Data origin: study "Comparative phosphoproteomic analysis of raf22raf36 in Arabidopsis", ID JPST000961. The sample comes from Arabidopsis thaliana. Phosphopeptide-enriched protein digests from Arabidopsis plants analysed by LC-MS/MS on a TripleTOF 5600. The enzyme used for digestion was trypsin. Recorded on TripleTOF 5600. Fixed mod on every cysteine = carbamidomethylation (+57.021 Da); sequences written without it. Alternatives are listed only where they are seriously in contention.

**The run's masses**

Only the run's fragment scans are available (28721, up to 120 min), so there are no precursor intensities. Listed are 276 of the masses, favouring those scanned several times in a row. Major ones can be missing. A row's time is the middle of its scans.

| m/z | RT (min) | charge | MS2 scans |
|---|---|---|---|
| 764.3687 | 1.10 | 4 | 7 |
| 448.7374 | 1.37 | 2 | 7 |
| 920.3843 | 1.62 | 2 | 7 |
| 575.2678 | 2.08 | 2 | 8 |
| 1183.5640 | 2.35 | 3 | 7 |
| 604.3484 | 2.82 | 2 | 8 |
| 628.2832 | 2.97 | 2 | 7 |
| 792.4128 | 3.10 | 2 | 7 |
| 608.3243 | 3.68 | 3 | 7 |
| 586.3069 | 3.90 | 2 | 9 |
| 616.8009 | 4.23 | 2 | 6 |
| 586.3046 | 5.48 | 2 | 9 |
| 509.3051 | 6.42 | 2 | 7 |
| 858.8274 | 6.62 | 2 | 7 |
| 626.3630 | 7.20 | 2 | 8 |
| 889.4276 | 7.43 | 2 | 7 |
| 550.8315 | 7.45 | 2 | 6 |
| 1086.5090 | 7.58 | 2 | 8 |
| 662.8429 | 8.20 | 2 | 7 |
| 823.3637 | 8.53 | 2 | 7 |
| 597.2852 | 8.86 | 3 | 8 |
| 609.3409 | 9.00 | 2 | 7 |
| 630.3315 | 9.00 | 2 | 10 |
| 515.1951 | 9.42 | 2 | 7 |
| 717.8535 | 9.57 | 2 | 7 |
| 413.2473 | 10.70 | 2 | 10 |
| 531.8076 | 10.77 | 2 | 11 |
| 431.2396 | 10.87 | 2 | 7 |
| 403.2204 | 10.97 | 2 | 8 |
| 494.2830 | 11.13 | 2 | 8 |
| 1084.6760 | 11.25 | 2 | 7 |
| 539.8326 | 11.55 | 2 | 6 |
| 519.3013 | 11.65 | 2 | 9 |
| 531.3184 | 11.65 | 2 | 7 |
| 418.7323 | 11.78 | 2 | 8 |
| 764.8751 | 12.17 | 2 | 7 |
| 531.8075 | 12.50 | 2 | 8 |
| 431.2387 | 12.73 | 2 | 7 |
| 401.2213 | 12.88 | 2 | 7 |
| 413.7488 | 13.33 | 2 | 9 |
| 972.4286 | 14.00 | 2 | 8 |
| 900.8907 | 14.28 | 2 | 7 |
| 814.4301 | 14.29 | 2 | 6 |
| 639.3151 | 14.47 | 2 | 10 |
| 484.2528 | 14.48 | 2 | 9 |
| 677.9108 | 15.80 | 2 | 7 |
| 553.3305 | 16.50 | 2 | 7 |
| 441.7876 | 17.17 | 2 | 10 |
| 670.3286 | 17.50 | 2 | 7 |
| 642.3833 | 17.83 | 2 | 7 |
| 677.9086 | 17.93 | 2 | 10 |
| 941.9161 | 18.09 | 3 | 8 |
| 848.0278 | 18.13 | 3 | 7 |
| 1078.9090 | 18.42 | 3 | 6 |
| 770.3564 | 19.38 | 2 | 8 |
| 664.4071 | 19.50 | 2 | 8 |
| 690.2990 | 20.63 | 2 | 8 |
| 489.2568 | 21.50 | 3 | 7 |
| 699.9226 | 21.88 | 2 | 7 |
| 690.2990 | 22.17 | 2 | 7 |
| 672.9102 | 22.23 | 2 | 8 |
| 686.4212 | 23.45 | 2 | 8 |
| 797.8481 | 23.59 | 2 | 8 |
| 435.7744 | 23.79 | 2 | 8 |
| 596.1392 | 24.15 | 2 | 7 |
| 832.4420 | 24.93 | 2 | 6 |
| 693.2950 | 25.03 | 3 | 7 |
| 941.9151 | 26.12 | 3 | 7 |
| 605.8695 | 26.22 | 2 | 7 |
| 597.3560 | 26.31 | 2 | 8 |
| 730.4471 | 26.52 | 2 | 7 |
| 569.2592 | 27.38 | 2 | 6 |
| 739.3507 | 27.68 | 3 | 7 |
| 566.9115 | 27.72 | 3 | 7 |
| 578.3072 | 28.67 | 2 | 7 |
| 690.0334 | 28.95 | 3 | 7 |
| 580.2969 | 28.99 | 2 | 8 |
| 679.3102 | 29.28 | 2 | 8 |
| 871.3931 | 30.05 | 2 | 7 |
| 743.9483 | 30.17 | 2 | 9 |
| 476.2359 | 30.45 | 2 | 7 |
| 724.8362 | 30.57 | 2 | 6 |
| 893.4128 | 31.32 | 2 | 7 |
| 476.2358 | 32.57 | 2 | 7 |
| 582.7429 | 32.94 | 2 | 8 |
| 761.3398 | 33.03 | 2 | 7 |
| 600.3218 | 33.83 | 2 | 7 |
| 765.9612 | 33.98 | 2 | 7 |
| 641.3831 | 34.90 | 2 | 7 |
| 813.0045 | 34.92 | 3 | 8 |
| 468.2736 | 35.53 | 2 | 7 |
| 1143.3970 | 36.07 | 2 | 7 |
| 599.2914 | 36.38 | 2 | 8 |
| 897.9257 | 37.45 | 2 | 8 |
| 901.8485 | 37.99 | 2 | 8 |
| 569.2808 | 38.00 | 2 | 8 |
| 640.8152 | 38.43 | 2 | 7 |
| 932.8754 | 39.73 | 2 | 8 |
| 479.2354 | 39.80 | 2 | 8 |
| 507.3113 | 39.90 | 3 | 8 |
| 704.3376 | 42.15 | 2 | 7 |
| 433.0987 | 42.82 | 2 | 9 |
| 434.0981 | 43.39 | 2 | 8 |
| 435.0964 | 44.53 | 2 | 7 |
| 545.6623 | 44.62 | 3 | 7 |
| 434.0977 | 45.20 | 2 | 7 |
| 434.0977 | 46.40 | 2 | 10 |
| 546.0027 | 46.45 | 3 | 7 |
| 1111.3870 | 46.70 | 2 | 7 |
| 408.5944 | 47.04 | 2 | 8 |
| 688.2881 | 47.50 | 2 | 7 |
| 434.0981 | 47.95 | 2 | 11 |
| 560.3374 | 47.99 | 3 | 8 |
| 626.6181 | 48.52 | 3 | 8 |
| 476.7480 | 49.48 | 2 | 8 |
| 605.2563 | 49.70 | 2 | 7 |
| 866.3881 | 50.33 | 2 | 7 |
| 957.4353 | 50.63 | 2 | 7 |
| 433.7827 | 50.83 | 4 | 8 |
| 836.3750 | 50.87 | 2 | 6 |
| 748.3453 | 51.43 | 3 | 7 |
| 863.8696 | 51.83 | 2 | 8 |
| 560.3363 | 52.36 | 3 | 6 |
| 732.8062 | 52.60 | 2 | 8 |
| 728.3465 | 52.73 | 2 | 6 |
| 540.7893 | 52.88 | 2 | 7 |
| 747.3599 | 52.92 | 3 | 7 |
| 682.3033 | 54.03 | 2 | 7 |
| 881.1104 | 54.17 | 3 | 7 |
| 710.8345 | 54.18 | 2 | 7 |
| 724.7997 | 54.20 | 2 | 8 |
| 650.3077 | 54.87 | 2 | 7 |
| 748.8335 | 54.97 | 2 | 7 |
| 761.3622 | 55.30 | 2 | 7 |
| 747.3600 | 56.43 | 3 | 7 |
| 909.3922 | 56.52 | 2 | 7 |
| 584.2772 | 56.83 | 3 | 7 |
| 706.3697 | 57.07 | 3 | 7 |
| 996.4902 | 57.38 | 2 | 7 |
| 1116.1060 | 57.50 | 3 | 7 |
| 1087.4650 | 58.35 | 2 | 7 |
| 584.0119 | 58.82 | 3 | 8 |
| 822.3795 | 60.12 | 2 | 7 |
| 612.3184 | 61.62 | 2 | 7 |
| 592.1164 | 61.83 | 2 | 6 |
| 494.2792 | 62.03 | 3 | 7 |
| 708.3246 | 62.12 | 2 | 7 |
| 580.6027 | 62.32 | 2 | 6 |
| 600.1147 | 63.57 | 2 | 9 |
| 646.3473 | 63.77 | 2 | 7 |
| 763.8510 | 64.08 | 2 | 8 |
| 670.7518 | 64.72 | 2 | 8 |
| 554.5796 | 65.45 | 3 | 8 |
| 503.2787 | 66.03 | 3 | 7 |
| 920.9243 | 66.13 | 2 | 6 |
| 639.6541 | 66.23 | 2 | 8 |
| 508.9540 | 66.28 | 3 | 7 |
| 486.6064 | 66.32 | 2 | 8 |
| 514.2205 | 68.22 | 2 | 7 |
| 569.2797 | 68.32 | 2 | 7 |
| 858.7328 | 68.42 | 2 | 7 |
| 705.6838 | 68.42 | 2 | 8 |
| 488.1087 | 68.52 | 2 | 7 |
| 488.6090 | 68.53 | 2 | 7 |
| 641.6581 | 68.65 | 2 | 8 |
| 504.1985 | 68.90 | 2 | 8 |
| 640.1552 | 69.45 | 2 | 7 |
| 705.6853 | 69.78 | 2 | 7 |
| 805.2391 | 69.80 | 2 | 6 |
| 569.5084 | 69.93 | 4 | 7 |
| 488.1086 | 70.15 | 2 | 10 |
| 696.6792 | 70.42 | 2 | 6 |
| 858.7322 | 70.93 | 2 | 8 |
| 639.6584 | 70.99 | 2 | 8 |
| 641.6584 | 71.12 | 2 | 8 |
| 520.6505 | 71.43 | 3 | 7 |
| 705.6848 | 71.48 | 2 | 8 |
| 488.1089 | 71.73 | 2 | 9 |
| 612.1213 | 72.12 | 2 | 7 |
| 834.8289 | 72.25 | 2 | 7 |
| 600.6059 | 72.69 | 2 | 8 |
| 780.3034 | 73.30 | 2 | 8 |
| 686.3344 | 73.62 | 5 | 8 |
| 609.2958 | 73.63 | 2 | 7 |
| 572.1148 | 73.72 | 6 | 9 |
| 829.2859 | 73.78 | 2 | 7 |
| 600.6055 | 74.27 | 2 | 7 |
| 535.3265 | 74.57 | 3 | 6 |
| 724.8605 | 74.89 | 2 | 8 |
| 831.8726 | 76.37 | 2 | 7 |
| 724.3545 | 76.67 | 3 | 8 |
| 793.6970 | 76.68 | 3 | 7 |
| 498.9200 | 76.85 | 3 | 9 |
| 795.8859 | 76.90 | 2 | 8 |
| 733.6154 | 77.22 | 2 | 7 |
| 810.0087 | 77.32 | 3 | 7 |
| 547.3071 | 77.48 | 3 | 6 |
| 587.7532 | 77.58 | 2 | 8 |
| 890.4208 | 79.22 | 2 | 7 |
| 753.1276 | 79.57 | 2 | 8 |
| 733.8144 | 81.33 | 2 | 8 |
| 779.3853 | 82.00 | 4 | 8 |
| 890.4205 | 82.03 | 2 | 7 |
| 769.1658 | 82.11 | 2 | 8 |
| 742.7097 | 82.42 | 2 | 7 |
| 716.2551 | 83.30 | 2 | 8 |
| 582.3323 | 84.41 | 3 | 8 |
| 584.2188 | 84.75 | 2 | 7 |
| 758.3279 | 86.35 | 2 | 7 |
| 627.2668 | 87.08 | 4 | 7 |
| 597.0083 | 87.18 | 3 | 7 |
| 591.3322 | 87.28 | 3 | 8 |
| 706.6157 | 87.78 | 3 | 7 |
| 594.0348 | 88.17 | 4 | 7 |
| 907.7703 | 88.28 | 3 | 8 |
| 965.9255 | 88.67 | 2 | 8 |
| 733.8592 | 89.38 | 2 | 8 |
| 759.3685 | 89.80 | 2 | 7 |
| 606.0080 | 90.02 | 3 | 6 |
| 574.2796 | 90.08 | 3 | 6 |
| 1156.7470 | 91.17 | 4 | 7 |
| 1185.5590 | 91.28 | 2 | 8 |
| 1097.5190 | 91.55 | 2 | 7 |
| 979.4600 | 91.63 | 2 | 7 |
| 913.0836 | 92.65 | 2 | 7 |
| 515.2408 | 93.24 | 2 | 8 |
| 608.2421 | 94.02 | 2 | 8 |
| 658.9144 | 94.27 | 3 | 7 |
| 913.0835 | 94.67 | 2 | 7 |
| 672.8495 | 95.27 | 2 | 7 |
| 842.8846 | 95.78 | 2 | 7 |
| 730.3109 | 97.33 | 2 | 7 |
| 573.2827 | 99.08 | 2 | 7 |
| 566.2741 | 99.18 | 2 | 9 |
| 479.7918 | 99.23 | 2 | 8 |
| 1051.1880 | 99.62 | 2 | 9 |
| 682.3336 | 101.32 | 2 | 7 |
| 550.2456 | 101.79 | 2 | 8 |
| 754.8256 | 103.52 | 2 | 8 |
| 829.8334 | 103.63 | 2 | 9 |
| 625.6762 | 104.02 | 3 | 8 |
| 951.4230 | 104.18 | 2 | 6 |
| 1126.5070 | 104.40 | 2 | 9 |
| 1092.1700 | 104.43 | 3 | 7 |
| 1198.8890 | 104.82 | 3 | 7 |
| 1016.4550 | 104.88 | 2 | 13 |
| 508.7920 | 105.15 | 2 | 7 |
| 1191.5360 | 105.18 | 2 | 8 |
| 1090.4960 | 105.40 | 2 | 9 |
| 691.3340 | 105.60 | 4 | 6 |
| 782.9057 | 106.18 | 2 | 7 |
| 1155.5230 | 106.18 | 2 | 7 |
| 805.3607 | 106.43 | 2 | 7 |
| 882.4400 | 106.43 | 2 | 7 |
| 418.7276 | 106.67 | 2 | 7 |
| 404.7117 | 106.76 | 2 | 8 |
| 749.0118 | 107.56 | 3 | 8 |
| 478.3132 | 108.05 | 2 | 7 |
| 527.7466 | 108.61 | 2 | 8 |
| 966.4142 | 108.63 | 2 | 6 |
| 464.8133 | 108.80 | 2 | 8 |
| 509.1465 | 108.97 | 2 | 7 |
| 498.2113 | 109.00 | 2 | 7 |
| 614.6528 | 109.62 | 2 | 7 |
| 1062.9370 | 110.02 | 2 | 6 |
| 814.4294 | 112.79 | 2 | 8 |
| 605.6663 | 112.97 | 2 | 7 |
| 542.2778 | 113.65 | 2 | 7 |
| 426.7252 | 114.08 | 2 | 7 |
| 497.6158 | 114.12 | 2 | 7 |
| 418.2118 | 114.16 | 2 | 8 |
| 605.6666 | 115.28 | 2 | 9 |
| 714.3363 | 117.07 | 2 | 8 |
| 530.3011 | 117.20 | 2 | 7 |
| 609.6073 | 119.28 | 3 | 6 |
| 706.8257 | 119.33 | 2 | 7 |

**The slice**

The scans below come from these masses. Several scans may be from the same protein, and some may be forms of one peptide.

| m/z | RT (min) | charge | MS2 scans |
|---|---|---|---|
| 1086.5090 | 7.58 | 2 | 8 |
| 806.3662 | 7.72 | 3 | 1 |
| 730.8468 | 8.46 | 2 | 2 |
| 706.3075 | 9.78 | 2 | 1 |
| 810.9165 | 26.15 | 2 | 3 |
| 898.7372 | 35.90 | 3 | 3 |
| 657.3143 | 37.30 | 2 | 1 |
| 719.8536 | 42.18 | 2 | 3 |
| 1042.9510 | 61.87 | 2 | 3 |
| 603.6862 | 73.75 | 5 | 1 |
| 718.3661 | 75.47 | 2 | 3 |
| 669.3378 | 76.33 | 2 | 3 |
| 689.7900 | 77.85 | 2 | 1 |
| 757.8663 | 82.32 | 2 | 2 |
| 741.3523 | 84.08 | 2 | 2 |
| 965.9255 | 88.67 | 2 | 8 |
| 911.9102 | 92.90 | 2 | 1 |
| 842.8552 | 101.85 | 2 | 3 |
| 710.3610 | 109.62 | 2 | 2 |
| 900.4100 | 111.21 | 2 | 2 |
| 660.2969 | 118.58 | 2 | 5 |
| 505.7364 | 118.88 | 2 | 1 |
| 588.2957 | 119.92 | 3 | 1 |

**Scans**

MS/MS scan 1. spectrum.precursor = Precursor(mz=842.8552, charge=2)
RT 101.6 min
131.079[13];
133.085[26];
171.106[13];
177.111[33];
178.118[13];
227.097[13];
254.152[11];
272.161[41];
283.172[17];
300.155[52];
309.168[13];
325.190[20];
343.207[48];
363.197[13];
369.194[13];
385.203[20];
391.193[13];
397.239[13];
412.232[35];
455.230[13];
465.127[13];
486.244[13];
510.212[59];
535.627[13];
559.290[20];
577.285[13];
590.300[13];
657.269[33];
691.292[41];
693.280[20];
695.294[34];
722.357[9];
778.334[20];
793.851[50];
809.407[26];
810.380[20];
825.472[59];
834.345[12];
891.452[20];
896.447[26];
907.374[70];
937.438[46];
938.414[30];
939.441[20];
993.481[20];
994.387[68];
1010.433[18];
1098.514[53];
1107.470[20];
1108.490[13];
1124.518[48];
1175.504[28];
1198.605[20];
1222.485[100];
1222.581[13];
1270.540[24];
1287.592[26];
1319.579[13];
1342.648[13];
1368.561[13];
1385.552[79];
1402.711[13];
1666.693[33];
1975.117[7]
Identified fragments: 272.161 = a(3) | 300.155 = b(3) | 343.207 = y(3) | 412.232 = y(4)-H3PO4 | 510.212 = y(4) | 559.290 = y(5)-H3PO4 | 657.269 = y(5) | 691.292 = b(6) | 693.280 = y(11)++ | 722.357 = y(6)-H3PO4 | 778.334 = b(7) | 793.851 = precursor-H3PO4++ | 809.407 = y(7)-H3PO4 | 834.345 = precursor-NH3++ | 907.374 = y(7) | 994.387 = y(8) | 1010.433 = b(9)-H2O | 1124.518 = y(10)-H3PO4 | 1175.504 = b(10) | 1222.485 = y(10) | 1287.592 = y(11)-H3PO4 | 1385.552 = y(11)
Top hit: (ac)-SGLYNNSSYFS(ph)PAR - 0.99
Source protein: KH domain-containing protein At2g38610 (At2g38610, Q9ZVI3)

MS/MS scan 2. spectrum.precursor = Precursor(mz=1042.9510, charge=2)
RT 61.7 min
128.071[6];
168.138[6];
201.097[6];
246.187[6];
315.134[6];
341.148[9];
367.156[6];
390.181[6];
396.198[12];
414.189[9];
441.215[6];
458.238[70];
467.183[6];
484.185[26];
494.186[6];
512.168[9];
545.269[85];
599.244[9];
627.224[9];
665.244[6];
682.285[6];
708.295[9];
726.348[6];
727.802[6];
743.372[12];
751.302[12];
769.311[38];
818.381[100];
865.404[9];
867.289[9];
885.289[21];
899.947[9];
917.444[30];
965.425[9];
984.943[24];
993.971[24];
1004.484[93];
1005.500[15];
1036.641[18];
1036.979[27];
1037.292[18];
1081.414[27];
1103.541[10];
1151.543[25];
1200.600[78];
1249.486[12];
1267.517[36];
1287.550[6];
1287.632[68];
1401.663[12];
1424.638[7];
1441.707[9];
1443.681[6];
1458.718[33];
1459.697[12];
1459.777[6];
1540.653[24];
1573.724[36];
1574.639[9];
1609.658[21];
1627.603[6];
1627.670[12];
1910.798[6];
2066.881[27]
Identified fragments: 315.134 = b(4)-H3PO4 | 441.215 = y(4)-NH3 | 458.238 = y(4) | 512.168 = b(5) | 545.269 = y(5) | 818.381 = y(7) | 865.404 = y(17)++ | 867.289 = b(9)-H2O | 885.289 = b(9) | 917.444 = y(8) | 993.971 = precursor-H3PO4++ | 1004.484 = y(9) | 1081.414 = b(11) | 1103.541 = y(10) | 1200.600 = y(11) | 1249.486 = b(13)-H2O | 1267.517 = b(13) | 1287.632 = y(12) | 1401.663 = y(13) | 1458.718 = y(14) | 1540.653 = b(15) | 1573.724 = y(15) | 1609.658 = b(16)-H2O | 1627.670 = b(16) | 1910.798 = b(19)
Top hit: S(ph)TSGVDGNSPVSVCISPGER - 0.40; else STS(ph)GVDGNSPVSVCISPGER - 0.40; else ST(ph)SGVDGNSPVSVCISPGER - 0.20
The site of the modification is ambiguous.
Source protein: RING-type E3 ubiquitin transferase (AT9943_LOCUS9476, A0A7G2EGB7)

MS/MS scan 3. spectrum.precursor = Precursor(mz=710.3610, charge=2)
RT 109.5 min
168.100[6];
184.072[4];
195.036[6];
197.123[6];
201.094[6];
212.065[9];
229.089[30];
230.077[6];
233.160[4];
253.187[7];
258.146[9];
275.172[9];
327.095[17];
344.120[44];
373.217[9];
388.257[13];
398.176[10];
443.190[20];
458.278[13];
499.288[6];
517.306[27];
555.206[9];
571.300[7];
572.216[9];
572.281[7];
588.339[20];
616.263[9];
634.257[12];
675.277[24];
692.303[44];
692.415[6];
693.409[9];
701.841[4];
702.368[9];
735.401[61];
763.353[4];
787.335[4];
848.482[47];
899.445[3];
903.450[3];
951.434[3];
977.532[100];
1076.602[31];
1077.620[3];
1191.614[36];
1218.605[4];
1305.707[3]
Identified fragments: 201.094 = a(2) | 212.065 = b(2)-NH3 | 229.089 = b(2) | 230.077 = internal ND | 258.146 = y(2)-NH3 | 275.172 = y(2) | 327.095 = b(3)-NH3 | 344.120 = b(3) | 388.257 = y(3) | 443.190 = b(4) | 499.288 = y(4)-H2O | 517.306 = y(4) | 555.206 = b(5)-NH3 | 571.300 = y(5)-NH3 | 588.339 = y(5) | 701.841 = precursor-NH3++ | 735.401 = y(6) | 848.482 = y(7) | 977.532 = y(8) | 1076.602 = y(9) | 1191.614 = y(10)
Top hit: NNDVELFAELQK - 0.99
Source protein: Rhodanese-like/PpiC domain-containing protein 12, chloroplastic (At5g19370, Q93WI0)

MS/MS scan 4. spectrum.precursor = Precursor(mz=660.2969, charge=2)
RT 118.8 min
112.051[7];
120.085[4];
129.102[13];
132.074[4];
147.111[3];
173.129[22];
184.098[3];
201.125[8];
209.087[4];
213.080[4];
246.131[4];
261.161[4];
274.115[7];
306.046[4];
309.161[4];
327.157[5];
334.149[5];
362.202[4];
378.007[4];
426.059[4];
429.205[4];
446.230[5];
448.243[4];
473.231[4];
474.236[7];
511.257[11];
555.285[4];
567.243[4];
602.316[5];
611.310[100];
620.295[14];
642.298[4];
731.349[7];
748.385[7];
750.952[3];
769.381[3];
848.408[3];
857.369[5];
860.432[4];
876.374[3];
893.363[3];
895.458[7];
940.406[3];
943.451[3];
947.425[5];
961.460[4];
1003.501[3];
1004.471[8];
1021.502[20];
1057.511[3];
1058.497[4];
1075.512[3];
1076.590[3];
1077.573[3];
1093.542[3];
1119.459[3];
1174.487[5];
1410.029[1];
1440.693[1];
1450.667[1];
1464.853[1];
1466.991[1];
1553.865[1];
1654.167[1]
Identified fragments: 129.102 = y(1)-H2O | 147.111 = y(1) | 173.129 = a(2) | 201.125 = b(2) | 261.161 = y(2) | 362.202 = y(3) | 473.231 = y(4)-H2O | 474.236 = b(5)-H3PO4 | 511.257 = y(9)-H3PO4++ | 611.310 = precursor-H3PO4++ | 620.295 = y(5) | 731.349 = y(6)-NH3 | 748.385 = y(6) | 895.458 = y(7) | 961.460 = b(9)-H3PO4 | 1021.502 = y(9)-H3PO4 | 1075.512 = b(10)-H3PO4 | 1119.459 = y(9)
Top hit: SLGS(ph)FKEETNK - 0.99
Source protein: Patellin-5 (PATL5, Q9M0R2)

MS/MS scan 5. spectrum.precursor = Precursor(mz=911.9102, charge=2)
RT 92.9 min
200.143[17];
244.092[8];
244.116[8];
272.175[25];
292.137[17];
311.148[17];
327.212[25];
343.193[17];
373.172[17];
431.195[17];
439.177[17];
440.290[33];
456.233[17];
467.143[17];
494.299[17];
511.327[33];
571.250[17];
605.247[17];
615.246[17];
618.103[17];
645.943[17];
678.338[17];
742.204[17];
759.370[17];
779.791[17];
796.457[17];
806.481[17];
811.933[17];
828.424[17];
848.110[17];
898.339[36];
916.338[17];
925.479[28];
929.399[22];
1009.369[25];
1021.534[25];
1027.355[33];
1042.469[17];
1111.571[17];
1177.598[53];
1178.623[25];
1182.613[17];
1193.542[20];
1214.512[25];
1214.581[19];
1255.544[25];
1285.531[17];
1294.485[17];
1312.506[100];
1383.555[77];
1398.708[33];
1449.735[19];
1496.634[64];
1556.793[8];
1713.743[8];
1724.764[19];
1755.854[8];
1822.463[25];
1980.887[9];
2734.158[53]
Identified fragments: 200.143 = a(2) | 272.175 = y(2) | 439.177 = y(3) | 440.290 = b(4) | 456.233 = y(4)-H3PO4 | 494.299 = b(5)-NH3 | 511.327 = b(5) | 796.457 = b(8) | 898.339 = y(8) | 929.399 = y(9)-H3PO4 | 1009.369 = y(9)-H2O | 1042.469 = y(10)-H3PO4 | 1111.571 = b(11) | 1182.613 = b(12) | 1294.485 = y(12)-H2O | 1312.506 = y(12) | 1383.555 = y(13) | 1496.634 = y(14)
Top hit: NLVLAGDIEADASDS(ph)PR - 0.95
Source protein: Brefeldin A-inhibited guanine nucleotide-exchange protein 5 (BIG5, F4IXW2)

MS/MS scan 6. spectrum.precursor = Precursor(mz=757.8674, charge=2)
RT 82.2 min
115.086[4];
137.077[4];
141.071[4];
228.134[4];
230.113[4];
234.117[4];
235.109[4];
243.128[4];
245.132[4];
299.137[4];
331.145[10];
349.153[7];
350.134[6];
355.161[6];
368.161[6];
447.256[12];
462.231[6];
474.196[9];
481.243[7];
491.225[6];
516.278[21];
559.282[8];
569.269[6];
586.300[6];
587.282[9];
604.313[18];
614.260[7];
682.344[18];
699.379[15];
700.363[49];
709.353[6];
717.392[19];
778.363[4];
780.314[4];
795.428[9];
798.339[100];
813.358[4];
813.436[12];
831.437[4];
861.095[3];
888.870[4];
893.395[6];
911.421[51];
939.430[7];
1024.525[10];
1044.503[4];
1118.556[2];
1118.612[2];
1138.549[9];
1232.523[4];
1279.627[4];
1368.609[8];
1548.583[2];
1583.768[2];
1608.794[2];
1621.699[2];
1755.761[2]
Identified fragments: 115.086 = a(2) | 228.134 = internal NI | 230.113 = b(3) | 235.109 = internal SF | 349.153 = internal SFN | 447.256 = y(5) | 462.231 = internal SFNI | 474.196 = b(5)-NH3 | 491.225 = b(5) | 516.278 = y(6)-H3PO4 | 586.300 = b(6)-H2O | 587.282 = b(6)-NH3 | 604.313 = b(6) | 614.260 = y(6) | 699.379 = b(7)-H2O | 700.363 = b(7)-NH3 | 717.392 = b(7) | 798.339 = y(8) | 911.421 = y(9) | 1138.549 = y(11) | 1368.609 = b(14)
Top hit: AASFNIIPSS(ph)TGAAK - 0.95
Source protein: Glyceraldehyde-3-phosphate dehydrogenase GAPC2, cytosolic (GAPC2, Q9FX54) (or a close relative)

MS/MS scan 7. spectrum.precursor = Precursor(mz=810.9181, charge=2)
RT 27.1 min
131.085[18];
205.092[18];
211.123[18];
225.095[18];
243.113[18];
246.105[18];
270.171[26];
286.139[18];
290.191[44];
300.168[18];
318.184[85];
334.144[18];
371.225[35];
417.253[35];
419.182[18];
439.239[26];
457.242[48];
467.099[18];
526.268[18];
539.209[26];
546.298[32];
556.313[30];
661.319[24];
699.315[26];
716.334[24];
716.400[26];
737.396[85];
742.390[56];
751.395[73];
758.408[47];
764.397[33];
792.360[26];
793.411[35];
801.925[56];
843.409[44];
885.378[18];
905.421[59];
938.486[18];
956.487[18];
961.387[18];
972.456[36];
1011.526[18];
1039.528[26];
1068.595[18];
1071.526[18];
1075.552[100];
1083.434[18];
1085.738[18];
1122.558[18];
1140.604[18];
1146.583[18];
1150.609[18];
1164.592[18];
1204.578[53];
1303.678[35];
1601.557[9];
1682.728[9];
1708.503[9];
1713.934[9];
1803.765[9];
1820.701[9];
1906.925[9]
Identified fragments: 290.191 = a(3) | 300.168 = b(3)-H2O | 318.184 = b(3) | 417.253 = b(4) | 439.239 = y(4)-H2O | 457.242 = y(4) | 546.298 = b(5) | 556.313 = y(5) | 716.400 = b(7) | 737.396 = y(14)++ | 742.390 = b(14)-H2O++ | 751.395 = b(14)++ | 758.408 = y(7) | 801.925 = precursor-H2O++ | 1075.552 = y(10) | 1140.604 = y(11)-CH4SO | 1146.583 = b(11)-H2O | 1164.592 = b(11) | 1204.578 = y(11) | 1303.678 = y(12)
Top hit: FGIVEGLM(ox)TTVHSIT - 0.99
Source protein: Glyceraldehyde-3-phosphate dehydrogenase GAPC2, cytosolic (GAPC2, Q9FX54) (or a close relative)

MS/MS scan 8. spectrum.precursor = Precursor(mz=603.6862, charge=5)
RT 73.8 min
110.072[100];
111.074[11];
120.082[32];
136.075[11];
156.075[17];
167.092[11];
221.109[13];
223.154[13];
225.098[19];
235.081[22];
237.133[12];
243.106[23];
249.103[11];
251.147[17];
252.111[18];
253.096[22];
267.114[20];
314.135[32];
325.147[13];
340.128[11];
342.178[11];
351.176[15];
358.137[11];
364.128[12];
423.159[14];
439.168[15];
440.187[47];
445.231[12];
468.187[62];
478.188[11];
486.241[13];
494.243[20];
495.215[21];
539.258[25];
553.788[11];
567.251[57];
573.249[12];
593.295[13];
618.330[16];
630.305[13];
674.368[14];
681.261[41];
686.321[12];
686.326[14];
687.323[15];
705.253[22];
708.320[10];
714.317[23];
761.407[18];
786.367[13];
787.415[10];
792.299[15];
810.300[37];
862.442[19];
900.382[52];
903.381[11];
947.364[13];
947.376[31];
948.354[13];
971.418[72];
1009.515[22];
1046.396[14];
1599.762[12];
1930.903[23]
Identified fragments: 110.072 = immonium H | 111.074 = immonium H iso1 | 120.082 = immonium F | 156.075 = y(1) | 225.098 = y(2)-H2O | 237.133 = internal HV | 243.106 = y(2) | 340.128 = y(3)-H2O | 342.178 = internal QNV | 351.176 = internal NHV | 358.137 = y(3) | 440.187 = a(4) | 445.231 = internal IGHH | 468.187 = b(4) | 539.258 = a(5) | 567.251 = b(5) | 573.249 = y(10)++ | 681.261 = y(6) | 686.326 = a(6) | 708.320 = b(13)++ | 714.317 = b(6) | 792.299 = y(7)-H2O | 810.300 = y(7) | 900.382 = b(8) | 947.364 = y(8) | 971.418 = b(9) | 1599.762 = y(14) | 1930.903 = y(17)
Top hit: SENHVFADAIGHHIQNVVVHEGEHDSH - 0.99
Source protein: AT4G23670 protein (At4g23670, Q9SUR0)

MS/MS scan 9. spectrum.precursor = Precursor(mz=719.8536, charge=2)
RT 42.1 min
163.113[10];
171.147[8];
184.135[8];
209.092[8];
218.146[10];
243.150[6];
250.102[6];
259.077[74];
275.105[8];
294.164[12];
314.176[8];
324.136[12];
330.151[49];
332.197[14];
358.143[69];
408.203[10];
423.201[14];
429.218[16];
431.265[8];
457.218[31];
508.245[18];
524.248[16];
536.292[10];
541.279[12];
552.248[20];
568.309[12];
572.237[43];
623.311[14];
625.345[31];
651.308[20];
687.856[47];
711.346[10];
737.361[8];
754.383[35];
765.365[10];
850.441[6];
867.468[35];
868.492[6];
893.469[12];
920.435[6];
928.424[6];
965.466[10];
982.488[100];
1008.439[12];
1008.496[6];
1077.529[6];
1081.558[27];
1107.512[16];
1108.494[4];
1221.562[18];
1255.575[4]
Identified fragments: 218.146 = y(2) | 259.077 = b(2) | 330.151 = a(3) | 332.197 = y(3) | 358.143 = b(3) | 423.201 = internal EGHV | 429.218 = a(4) | 431.265 = y(4) | 457.218 = b(4) | 541.279 = y(10)++ | 568.309 = y(5) | 572.237 = b(5) | 625.345 = y(6) | 687.856 = precursor-CH4SO++ | 711.346 = precursor-NH3++ | 737.361 = y(7)-NH3 | 754.383 = y(7) | 850.441 = y(8)-NH3 | 867.468 = y(8) | 965.466 = y(9)-NH3 | 982.488 = y(9) | 1008.439 = b(9) | 1081.558 = y(10) | 1107.512 = b(10) | 1221.562 = b(11)
Top hit: (pyro)-QM(ox)VVDIEGHVNKA - 0.99
Source protein: AT4G23670 protein (At4g23670, Q9SUR0)

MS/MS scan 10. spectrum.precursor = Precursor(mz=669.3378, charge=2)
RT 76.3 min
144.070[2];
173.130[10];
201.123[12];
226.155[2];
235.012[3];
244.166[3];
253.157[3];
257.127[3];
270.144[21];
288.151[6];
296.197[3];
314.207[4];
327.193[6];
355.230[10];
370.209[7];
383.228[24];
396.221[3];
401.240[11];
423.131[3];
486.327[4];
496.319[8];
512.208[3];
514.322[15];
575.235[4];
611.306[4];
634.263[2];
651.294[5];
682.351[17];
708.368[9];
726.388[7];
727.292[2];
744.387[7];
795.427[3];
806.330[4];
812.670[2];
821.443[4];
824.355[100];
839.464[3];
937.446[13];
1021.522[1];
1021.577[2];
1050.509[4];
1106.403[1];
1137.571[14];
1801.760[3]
Identified fragments: 173.130 = a(2) | 201.123 = b(2) | 226.155 = y(2)-H2O | 244.166 = y(2) | 270.144 = b(3)-H2O | 288.151 = b(3) | 296.197 = internal LSL-H2O | 314.207 = internal LSL | 383.228 = b(4)-H2O | 401.240 = b(4) | 486.327 = a(5) | 496.319 = b(5)-H2O | 512.208 = y(4) | 514.322 = b(5) | 726.388 = y(7)-H3PO4 | 727.292 = y(6) | 806.330 = y(7)-H2O | 824.355 = y(7) | 839.464 = y(8)-H3PO4 | 937.446 = y(8) | 1050.509 = y(9) | 1137.571 = y(10)
Top hit: SLSLLPSQTS(ph)PK - 0.85; else SLSLLPSQT(ph)SPK - 0.10
The site of the modification is ambiguous.
Source protein: Protein-tyrosine-phosphatase MKP1 (MKP1, Q9C5S1)

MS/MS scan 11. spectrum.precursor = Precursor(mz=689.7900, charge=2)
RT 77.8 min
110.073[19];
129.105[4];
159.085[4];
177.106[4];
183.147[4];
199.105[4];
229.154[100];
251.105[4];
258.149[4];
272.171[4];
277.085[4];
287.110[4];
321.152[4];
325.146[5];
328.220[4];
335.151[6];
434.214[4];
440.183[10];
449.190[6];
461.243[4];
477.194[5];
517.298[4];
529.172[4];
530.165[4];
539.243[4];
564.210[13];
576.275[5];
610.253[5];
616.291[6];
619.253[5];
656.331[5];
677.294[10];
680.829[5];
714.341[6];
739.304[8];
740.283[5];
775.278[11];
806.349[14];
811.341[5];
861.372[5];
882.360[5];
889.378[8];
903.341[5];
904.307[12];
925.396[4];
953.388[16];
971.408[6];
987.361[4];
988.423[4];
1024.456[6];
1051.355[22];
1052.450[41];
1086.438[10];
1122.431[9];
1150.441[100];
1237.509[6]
Identified fragments: 110.073 = immonium H | 229.154 = y(2) | 277.085 = internal EM(ox) | 328.220 = y(3) | 335.151 = b(3)-H3PO4 | 449.190 = b(4)-H3PO4 | 477.194 = b(8)-H3PO4++ | 564.210 = b(5)-H3PO4 | 677.294 = b(6)-H3PO4 | 775.278 = b(6) | 806.349 = b(7)-H3PO4 | 904.307 = b(7) | 953.388 = b(8)-H3PO4 | 987.361 = b(8)-CH4SO | 1051.355 = b(8) | 1052.450 = b(9)-H3PO4 | 1122.431 = a(9) | 1150.441 = b(9)
Top hit: S(ph)QHNDLEM(ox)VPL - 0.99
Source protein: hypothetical protein (At2g45010, A0A178VV31)

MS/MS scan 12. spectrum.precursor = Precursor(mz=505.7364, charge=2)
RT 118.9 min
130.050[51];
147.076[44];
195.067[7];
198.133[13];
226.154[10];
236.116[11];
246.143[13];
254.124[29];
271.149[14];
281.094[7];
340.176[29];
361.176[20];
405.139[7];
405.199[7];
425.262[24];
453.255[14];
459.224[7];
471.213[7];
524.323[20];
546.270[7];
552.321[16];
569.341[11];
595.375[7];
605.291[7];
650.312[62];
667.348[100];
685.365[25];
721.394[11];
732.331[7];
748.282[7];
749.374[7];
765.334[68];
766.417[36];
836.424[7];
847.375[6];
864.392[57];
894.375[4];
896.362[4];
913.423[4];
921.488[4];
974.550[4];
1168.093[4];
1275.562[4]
Identified fragments: 130.050 = y(1)-NH3 | 147.076 = y(1) | 246.143 = y(2) | 254.124 = b(2)-NH3 | 271.149 = b(2) | 340.176 = b(3)-H3PO4 | 361.176 = y(3) | 453.255 = b(4)-H3PO4 | 552.321 = b(5)-H3PO4 | 650.312 = b(5) | 667.348 = b(6)-H3PO4 | 765.334 = b(6) | 766.417 = b(7)-H3PO4 | 847.375 = b(7)-NH3 | 864.392 = b(7)
Top hit: NRS(ph)LVDVQ - 0.99
Source protein: Probable serine/threonine-protein kinase WNK4 (WNK4, Q9LVL5)

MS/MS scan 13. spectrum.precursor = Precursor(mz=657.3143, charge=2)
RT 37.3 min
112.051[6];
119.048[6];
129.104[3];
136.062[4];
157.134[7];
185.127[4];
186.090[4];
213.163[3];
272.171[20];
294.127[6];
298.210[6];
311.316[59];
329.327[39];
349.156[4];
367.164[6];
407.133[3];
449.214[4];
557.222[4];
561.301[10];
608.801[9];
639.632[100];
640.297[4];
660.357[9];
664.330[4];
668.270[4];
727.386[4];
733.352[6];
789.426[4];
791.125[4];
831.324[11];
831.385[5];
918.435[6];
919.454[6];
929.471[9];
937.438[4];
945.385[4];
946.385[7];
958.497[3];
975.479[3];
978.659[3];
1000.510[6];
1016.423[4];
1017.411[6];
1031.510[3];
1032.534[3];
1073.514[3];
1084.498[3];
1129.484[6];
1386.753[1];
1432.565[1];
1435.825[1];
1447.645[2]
Identified fragments: 157.134 = a(2) | 185.127 = b(2) | 272.171 = y(2) | 298.210 = b(3) | 668.270 = y(5) | 733.352 = y(6)-H3PO4 | 831.324 = y(6) | 918.435 = y(8)-H3PO4 | 945.385 = y(7) | 1016.423 = y(8) | 1031.510 = y(9)-H3PO4 | 1129.484 = y(9)
Top hit: ALLANYSQT(ph)PR - 0.70; else ALLANYS(ph)QTPR - 0.30
The site of the modification is ambiguous.
Source protein: Cell division cycle 5-like protein (CDC5, P92948)

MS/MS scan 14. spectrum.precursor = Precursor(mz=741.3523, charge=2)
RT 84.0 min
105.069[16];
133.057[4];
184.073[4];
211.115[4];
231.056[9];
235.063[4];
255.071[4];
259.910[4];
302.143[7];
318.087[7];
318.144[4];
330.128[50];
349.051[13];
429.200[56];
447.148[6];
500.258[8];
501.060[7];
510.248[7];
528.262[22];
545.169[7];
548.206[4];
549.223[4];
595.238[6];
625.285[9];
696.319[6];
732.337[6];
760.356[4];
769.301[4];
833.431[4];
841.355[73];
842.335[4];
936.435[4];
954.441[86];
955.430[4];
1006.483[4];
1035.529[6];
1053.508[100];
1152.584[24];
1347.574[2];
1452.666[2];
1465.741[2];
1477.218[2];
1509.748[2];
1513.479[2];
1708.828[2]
Identified fragments: 330.128 = b(3) | 429.200 = b(4) | 510.248 = y(4) | 528.262 = b(5) | 625.285 = y(5) | 732.337 = precursor-H2O++ | 841.355 = y(7) | 936.435 = y(8)-H2O | 954.441 = y(8) | 1053.508 = y(9) | 1152.584 = y(10)
Top hit: DDVVVLTDDSFEK - 0.99
Source protein: Protein disulfide-isomerase like 2-1 (PDIL2-1, O22263)

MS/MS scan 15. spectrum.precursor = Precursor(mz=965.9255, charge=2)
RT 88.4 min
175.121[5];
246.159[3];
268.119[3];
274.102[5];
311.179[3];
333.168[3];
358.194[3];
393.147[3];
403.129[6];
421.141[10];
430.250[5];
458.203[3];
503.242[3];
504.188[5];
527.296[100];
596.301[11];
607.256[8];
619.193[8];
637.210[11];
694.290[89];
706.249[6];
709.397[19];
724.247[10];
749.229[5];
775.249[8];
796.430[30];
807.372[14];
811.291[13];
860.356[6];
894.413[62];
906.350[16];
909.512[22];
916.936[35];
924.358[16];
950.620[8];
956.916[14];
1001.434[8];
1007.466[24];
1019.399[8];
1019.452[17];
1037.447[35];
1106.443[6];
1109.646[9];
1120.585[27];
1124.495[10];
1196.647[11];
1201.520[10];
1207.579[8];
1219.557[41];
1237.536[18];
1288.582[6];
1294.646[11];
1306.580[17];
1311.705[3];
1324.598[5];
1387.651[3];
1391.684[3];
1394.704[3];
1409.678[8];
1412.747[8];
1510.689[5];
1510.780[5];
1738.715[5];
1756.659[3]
Identified fragments: 175.121 = y(1) | 246.159 = y(2) | 274.102 = b(3) | 393.147 = a(4) | 403.129 = b(4)-H2O | 421.141 = b(4) | 527.296 = y(5) | 619.193 = b(6)-H2O | 637.210 = b(6) | 694.290 = y(6) | 709.397 = y(7)-H3PO4 | 724.247 = b(7) | 796.430 = y(8)-H3PO4 | 807.372 = y(7) | 811.291 = b(8) | 894.413 = y(8) | 906.350 = b(9)-H2O | 909.512 = y(9)-H3PO4 | 916.936 = precursor-H3PO4++ | 924.358 = b(9) | 956.916 = precursor-H2O++ | 1019.452 = b(10)-H2O | 1037.447 = b(10) | 1109.646 = y(11)-H3PO4 | 1120.585 = y(10) | 1124.495 = b(11) | 1196.647 = y(12)-H3PO4 | 1219.557 = b(12)-H2O | 1294.646 = y(12) | 1306.580 = b(13)-H3PO4 | 1311.705 = y(13)-H3PO4 | 1391.684 = y(13)-H2O | 1409.678 = y(13) | 1412.747 = y(14)-H3PO4 | 1510.689 = y(14) | 1738.715 = b(17)-H2O
Top hit: SGEM(ox)TDSSLLSIS(ph)PPSAR - 0.90; else SGEM(ox)TDSSLLSISPPS(ph)AR - 0.05
The site of the modification is ambiguous.
Source protein: Beta-amylase 1, chloroplastic (BAM1, Q9LIR6)

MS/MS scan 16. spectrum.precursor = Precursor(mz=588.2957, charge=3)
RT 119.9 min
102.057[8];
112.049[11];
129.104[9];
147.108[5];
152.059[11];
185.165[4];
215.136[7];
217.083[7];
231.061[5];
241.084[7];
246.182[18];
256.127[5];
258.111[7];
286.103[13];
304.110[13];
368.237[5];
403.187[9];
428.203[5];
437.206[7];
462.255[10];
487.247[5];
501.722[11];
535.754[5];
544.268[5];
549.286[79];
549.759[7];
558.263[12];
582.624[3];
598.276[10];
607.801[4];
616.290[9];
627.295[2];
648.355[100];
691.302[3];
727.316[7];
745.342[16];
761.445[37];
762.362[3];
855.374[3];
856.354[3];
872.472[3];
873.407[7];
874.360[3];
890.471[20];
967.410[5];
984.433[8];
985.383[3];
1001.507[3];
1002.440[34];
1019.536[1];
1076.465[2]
Identified fragments: 129.104 = b(2)++ | 217.083 = internal SE | 231.061 = internal DD | 246.182 = y(2) | 258.111 = internal EQ | 428.203 = b(7)-H2O++ | 437.206 = b(7)++ | 462.255 = y(4) | 487.247 = b(4) | 501.722 = b(8)++ | 549.286 = y(5) | 549.759 = b(9)-NH3++ | 558.263 = b(9)++ | 582.624 = precursor-NH3+++ | 598.276 = b(5)-H2O | 607.801 = b(10)++ | 616.290 = b(5) | 648.355 = y(6) | 727.316 = b(6)-H2O | 745.342 = b(6) | 761.445 = y(7) | 855.374 = b(7)-H2O | 856.354 = b(7)-NH3 | 872.472 = y(8)-H2O | 873.407 = b(7) | 890.471 = y(8) | 984.433 = b(8)-H2O | 1001.507 = y(9)-NH3 | 1002.440 = b(8)
Top hit: KKDDEEQEIVSSEVK - 0.99
Source protein: Similarity to heat shock protein (Q9FND5)

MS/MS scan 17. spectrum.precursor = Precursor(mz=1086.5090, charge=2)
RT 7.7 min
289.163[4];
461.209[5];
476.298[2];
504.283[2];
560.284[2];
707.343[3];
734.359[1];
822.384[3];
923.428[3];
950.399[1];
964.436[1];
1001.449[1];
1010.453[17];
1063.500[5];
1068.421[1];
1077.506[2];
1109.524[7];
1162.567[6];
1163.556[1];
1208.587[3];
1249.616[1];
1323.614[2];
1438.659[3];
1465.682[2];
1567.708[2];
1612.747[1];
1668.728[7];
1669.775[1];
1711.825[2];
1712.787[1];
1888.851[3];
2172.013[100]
Identified fragments: 289.163 = y(2) | 461.209 = y(4) | 504.283 = b(5) | 560.284 = y(5) | 707.343 = y(6) | 734.359 = b(7) | 822.384 = y(7) | 923.428 = y(8) | 964.436 = b(9) | 1001.449 = y(18)++ | 1010.453 = y(9) | 1063.500 = b(10) | 1077.506 = precursor-H2O++ | 1109.524 = y(10) | 1162.567 = b(11) | 1208.587 = y(11) | 1249.616 = b(12) | 1323.614 = y(12) | 1438.659 = y(13) | 1465.682 = b(14) | 1567.708 = y(14) | 1612.747 = b(15) | 1668.728 = y(15) | 1711.825 = b(16) | 1888.851 = y(17) | 2172.013 = precursor
Top hit: GILGYTEDDVVSTDFVGDNR - 0.99
Source protein: Glyceraldehyde-3-phosphate dehydrogenase GAPC2, cytosolic (GAPC2, Q9FX54) (or a close relative)

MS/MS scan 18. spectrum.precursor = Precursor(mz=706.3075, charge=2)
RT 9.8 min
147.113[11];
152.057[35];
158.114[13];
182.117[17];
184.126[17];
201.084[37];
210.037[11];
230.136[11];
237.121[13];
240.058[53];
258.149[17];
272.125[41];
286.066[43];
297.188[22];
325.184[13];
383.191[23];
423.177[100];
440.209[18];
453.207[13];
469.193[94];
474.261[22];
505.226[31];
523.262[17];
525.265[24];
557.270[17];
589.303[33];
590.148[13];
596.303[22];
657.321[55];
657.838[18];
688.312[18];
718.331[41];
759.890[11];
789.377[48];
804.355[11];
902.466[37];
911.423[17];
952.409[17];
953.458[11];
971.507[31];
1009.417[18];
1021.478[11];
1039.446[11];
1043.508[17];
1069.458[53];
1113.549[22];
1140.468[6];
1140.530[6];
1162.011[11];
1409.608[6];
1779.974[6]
Identified fragments: 147.113 = y(1) | 201.084 = b(2) | 258.149 = y(2)-NH3 | 272.125 = b(3) | 474.261 = y(4) | 525.265 = b(6)-H3PO4 | 557.270 = y(11)-H3PO4++ | 589.303 = y(5) | 596.303 = b(7)-H3PO4 | 657.321 = precursor-H3PO4++ | 718.331 = y(6) | 789.377 = y(7) | 902.466 = y(8) | 911.423 = b(10)-H3PO4 | 1069.458 = y(9) | 1113.549 = y(11)-H3PO4
Top hit: AEAAS(ph)LAEDAQQK - 0.99
Source protein: Protein PLASTID TRANSCRIPTIONALLY ACTIVE 16, chloroplastic (PTAC16, Q9STF2)

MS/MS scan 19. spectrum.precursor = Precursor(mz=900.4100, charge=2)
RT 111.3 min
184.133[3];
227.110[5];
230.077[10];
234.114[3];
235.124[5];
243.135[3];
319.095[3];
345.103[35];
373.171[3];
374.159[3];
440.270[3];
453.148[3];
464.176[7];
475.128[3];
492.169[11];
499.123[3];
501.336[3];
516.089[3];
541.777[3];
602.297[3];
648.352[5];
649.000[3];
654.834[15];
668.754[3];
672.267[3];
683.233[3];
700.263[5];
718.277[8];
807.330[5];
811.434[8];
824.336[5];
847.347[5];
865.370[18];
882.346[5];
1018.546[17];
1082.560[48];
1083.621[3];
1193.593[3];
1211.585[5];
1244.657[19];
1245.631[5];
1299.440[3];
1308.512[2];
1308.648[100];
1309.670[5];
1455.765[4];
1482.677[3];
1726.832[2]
Identified fragments: 230.077 = b(2) | 345.103 = b(3) | 464.176 = a(4) | 492.169 = b(4) | 501.336 = y(4) | 541.777 = y(9)++ | 654.834 = y(11)++ | 700.263 = b(6)-H2O | 718.277 = b(6) | 811.434 = y(6) | 1082.560 = y(9) | 1193.593 = y(10)-H2O | 1211.585 = y(10) | 1308.648 = y(11)
Top hit: NDDFPEPSSYM(ox)QLLK - 0.99
Source protein: a variant or close relative of AT4G23670 protein (At4g23670, Q9SUR0)

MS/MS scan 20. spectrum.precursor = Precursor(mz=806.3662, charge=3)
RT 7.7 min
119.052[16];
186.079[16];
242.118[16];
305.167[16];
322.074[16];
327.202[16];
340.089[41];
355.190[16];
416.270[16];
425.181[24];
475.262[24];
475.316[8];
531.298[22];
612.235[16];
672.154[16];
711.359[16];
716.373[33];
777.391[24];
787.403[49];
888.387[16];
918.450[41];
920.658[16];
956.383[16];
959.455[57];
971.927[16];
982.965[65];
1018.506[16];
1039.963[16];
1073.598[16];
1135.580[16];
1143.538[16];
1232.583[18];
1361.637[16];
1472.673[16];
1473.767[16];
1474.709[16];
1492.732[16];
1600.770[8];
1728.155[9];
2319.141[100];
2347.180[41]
Identified fragments: 242.118 = b(3)-H3PO4 | 322.074 = b(3)-H2O | 340.089 = b(3) | 711.359 = y(14)++ | 787.403 = y(16)-H2O++ | 918.450 = y(18)++ | 971.927 = b(18)++ | 982.965 = y(19)++ | 1039.963 = b(20)-H2O++ | 1474.709 = y(15)-H2O | 1492.732 = y(15)
Top hit: S(ph)ATIEEDVASISGRPFSDPGSSK - 0.85; else SAT(ph)IEEDVASISGRPFSDPGSSK - 0.05
The site of the modification is ambiguous.
Source protein: Guanine nucleotide exchange factor SPIKE 1 (SPK1, Q8SAB7)

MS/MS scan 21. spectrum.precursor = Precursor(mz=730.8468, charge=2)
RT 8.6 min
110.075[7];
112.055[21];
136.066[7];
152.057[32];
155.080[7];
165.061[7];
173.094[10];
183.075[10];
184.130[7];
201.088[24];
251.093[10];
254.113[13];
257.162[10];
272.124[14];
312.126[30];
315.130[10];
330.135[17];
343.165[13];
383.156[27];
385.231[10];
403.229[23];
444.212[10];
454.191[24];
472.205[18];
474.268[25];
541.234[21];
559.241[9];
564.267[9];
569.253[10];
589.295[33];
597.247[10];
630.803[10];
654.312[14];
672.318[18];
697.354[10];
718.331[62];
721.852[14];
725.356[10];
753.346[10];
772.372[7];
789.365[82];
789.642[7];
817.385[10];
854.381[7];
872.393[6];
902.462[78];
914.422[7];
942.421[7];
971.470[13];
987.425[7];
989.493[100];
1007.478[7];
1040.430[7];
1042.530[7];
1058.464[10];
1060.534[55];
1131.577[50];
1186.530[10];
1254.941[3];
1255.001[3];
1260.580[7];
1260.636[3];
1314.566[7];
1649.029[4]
Compared with scan 18, this peptide measures about 49.08 Da heavier. Shared peaks include scan 18's y(4), y(5), y(6), y(7) and y(8).
Identified fragments: 173.094 = a(2) | 183.075 = b(2)-H2O | 201.088 = b(2) | 254.113 = internal AEA-H2O | 257.162 = y(2)-H2O | 272.124 = internal AEA | 315.130 = internal DAQ | 330.135 = b(3) | 343.165 = internal AEAA | 383.156 = b(4)-H2O | 403.229 = y(3) | 444.212 = a(5) | 454.191 = b(5)-H2O | 472.205 = b(5) | 474.268 = y(4) | 541.234 = b(6)-H2O | 559.241 = b(6) | 589.295 = y(5) | 630.803 = y(12)++ | 654.312 = b(7)-H2O | 672.318 = b(7) | 718.331 = y(6) | 721.852 = precursor-H2O++ | 725.356 = b(8)-H2O | 789.365 = y(7) | 854.381 = b(9)-H2O | 872.393 = b(9) | 902.462 = y(8) | 971.470 = y(9)-H2O | 987.425 = b(10) | 989.493 = y(9) | 1042.530 = y(10)-H2O | 1058.464 = b(11) | 1060.534 = y(10) | 1131.577 = y(11) | 1186.530 = b(12) | 1314.566 = b(13)
Top hit: EAEAASLAEDAQQK - 0.99
Source protein: Protein PLASTID TRANSCRIPTIONALLY ACTIVE 16, chloroplastic (PTAC16, Q9STF2)

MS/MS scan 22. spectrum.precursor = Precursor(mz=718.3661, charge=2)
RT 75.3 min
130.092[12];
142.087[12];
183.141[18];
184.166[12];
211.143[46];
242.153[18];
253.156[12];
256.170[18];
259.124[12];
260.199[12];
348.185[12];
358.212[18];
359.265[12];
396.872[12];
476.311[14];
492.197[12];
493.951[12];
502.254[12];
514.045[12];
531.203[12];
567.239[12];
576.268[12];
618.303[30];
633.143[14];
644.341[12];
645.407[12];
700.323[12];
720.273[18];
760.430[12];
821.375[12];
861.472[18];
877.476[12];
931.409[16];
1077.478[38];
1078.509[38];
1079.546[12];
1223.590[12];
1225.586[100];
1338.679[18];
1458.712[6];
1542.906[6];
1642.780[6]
Identified fragments: 211.143 = b(2) | 260.199 = y(2) | 358.212 = b(3) | 359.265 = y(3) | 502.254 = y(9)-H2O++ | 760.430 = y(7) | 861.472 = y(8) | 931.409 = b(9)-H2O | 1077.478 = b(10) | 1078.509 = y(10) | 1225.586 = y(11) | 1338.679 = y(12)
Top hit: PLFGCTDSAQVLK - 0.99
Source protein: Ribulose bisphosphate carboxylase small subunit 1A, chloroplastic (RBCS-1A, P10795) (or a close relative)

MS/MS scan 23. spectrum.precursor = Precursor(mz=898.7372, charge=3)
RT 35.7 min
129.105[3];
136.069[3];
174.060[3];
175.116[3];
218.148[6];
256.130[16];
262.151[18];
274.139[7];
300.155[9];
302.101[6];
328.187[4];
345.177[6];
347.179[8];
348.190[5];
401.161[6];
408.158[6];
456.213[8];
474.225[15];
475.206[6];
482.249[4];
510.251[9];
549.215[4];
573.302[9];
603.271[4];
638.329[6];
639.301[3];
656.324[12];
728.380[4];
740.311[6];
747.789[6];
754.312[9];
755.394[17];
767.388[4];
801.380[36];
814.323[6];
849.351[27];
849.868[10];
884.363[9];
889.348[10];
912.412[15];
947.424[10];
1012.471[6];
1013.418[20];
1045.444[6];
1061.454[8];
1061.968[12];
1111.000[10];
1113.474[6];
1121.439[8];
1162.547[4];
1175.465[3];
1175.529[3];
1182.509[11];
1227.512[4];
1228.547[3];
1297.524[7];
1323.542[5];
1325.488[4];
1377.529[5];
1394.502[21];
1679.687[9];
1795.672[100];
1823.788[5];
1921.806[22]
Identified fragments: 175.116 = y(1) | 256.130 = b(3)-H2O | 262.151 = y(2) | 274.139 = b(3) | 300.155 = internal VAE | 345.177 = b(4) | 456.213 = b(5)-H2O | 474.225 = b(5) | 603.271 = y(5) | 656.324 = b(7)-H2O | 755.394 = b(8)-H2O | 801.380 = y(7) | 912.412 = y(16)-H3PO4++ | 947.424 = b(17)++ | 1012.471 = y(18)-H3PO4++ | 1045.444 = y(9) | 1061.454 = y(18)++ | 1111.000 = b(20)++ | 1175.529 = y(20)++ | 1182.509 = y(10) | 1823.788 = y(16)-H3PO4 | 1921.806 = y(16)
Top hit: SSVAEVTVPSS(ph)PYKHEDPTEPDSR - 0.75; else SSVAEVTVPS(ph)SPYKHEDPTEPDSR - 0.20
The site of the modification is ambiguous.
Source protein: Brefeldin A-inhibited guanine nucleotide-exchange protein 5 (BIG5, F4IXW2)

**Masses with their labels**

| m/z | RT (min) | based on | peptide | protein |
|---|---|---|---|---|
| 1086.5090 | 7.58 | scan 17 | GILGYTEDDVVSTDFVGDNR | GAPC2 (or a close relative) |
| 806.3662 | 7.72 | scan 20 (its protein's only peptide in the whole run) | S(ph)ATIEEDVASISGRPFSDPGSSK (site uncertain) | SPK1 (rests on one peptide) |
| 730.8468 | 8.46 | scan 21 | EAEAASLAEDAQQK | PTAC16 |
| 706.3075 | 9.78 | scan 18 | AEAAS(ph)LAEDAQQK | PTAC16 |
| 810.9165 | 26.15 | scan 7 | FGIVEGLM(ox)TTVHSIT | GAPC2 (or a close relative) |
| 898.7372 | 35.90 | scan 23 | SSVAEVTVPSS(ph)PYKHEDPTEPDSR (site uncertain) | BIG5 |
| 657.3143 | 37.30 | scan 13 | ALLANYSQT(ph)PR (site uncertain) | CDC5 |
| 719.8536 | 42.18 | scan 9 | (pyro)-QM(ox)VVDIEGHVNKA | AT4G23670 protein (Q9SUR0) |
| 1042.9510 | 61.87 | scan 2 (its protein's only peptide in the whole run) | S(ph)TSGVDGNSPVSVCISPGER (site uncertain) | RING-type E3 ubiquitin transferase (A0A7G2EGB7) (rests on one peptide) |
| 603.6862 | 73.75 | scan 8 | SENHVFADAIGHHIQNVVVHEGEHDSH | AT4G23670 protein (Q9SUR0) |
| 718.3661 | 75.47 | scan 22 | PLFGCTDSAQVLK | RBCS-1A (or a close relative) |
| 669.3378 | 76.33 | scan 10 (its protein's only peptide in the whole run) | SLSLLPSQTS(ph)PK (site uncertain) | MKP1 (rests on one peptide) |
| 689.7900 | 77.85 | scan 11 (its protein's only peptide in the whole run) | S(ph)QHNDLEM(ox)VPL | hypothetical protein (A0A178VV31) (rests on one peptide) |
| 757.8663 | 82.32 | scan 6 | AASFNIIPSS(ph)TGAAK | GAPC2 (or a close relative) |
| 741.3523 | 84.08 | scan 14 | DDVVVLTDDSFEK | PDIL2-1 |
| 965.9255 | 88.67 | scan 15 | SGEM(ox)TDSSLLSIS(ph)PPSAR (site uncertain) | BAM1 |
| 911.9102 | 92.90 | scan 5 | NLVLAGDIEADASDS(ph)PR | BIG5 |
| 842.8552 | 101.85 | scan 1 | (ac)-SGLYNNSSYFS(ph)PAR | At2g38610 |
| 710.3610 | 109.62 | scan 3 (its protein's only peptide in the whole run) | NNDVELFAELQK | At5g19370 (rests on one peptide) |
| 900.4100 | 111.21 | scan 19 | NDDFPEPSSYM(ox)QLLK | a variant or close relative of AT4G23670 protein (Q9SUR0) |
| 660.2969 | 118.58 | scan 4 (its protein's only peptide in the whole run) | SLGS(ph)FKEETNK | PATL5 (rests on one peptide) |
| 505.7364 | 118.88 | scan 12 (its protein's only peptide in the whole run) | NRS(ph)LVDVQ | WNK4 (rests on one peptide) |
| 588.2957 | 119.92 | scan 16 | KKDDEEQEIVSSEVK | Similarity to heat shock protein (Q9FND5) |

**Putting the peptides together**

- Scans 5 and 23: 2 peptides of Brefeldin A-inhibited guanine nucleotide-exchange protein 5 (BIG5, F4IXW2). These scans cover residues 1404-1420 and 1504-1527 of its 1739 residues.
- Scans 6, 7 and 17: 3 peptides of Glyceraldehyde-3-phosphate dehydrogenase GAPC2, cytosolic (GAPC2, Q9FX54). These scans cover residues 172-186, 205-219 and 276-295 of its 338 residues. Each could also come from a close relative.
- Scans 8, 9 and 19: 3 peptides of AT4G23670 protein (At4g23670, Q9SUR0) or of its close relatives.
- Scans 18 and 21: 2 peptides of Protein PLASTID TRANSCRIPTIONALLY ACTIVE 16, chloroplastic (PTAC16, Q9STF2). These scans cover residues 390-403 of its 510 residues.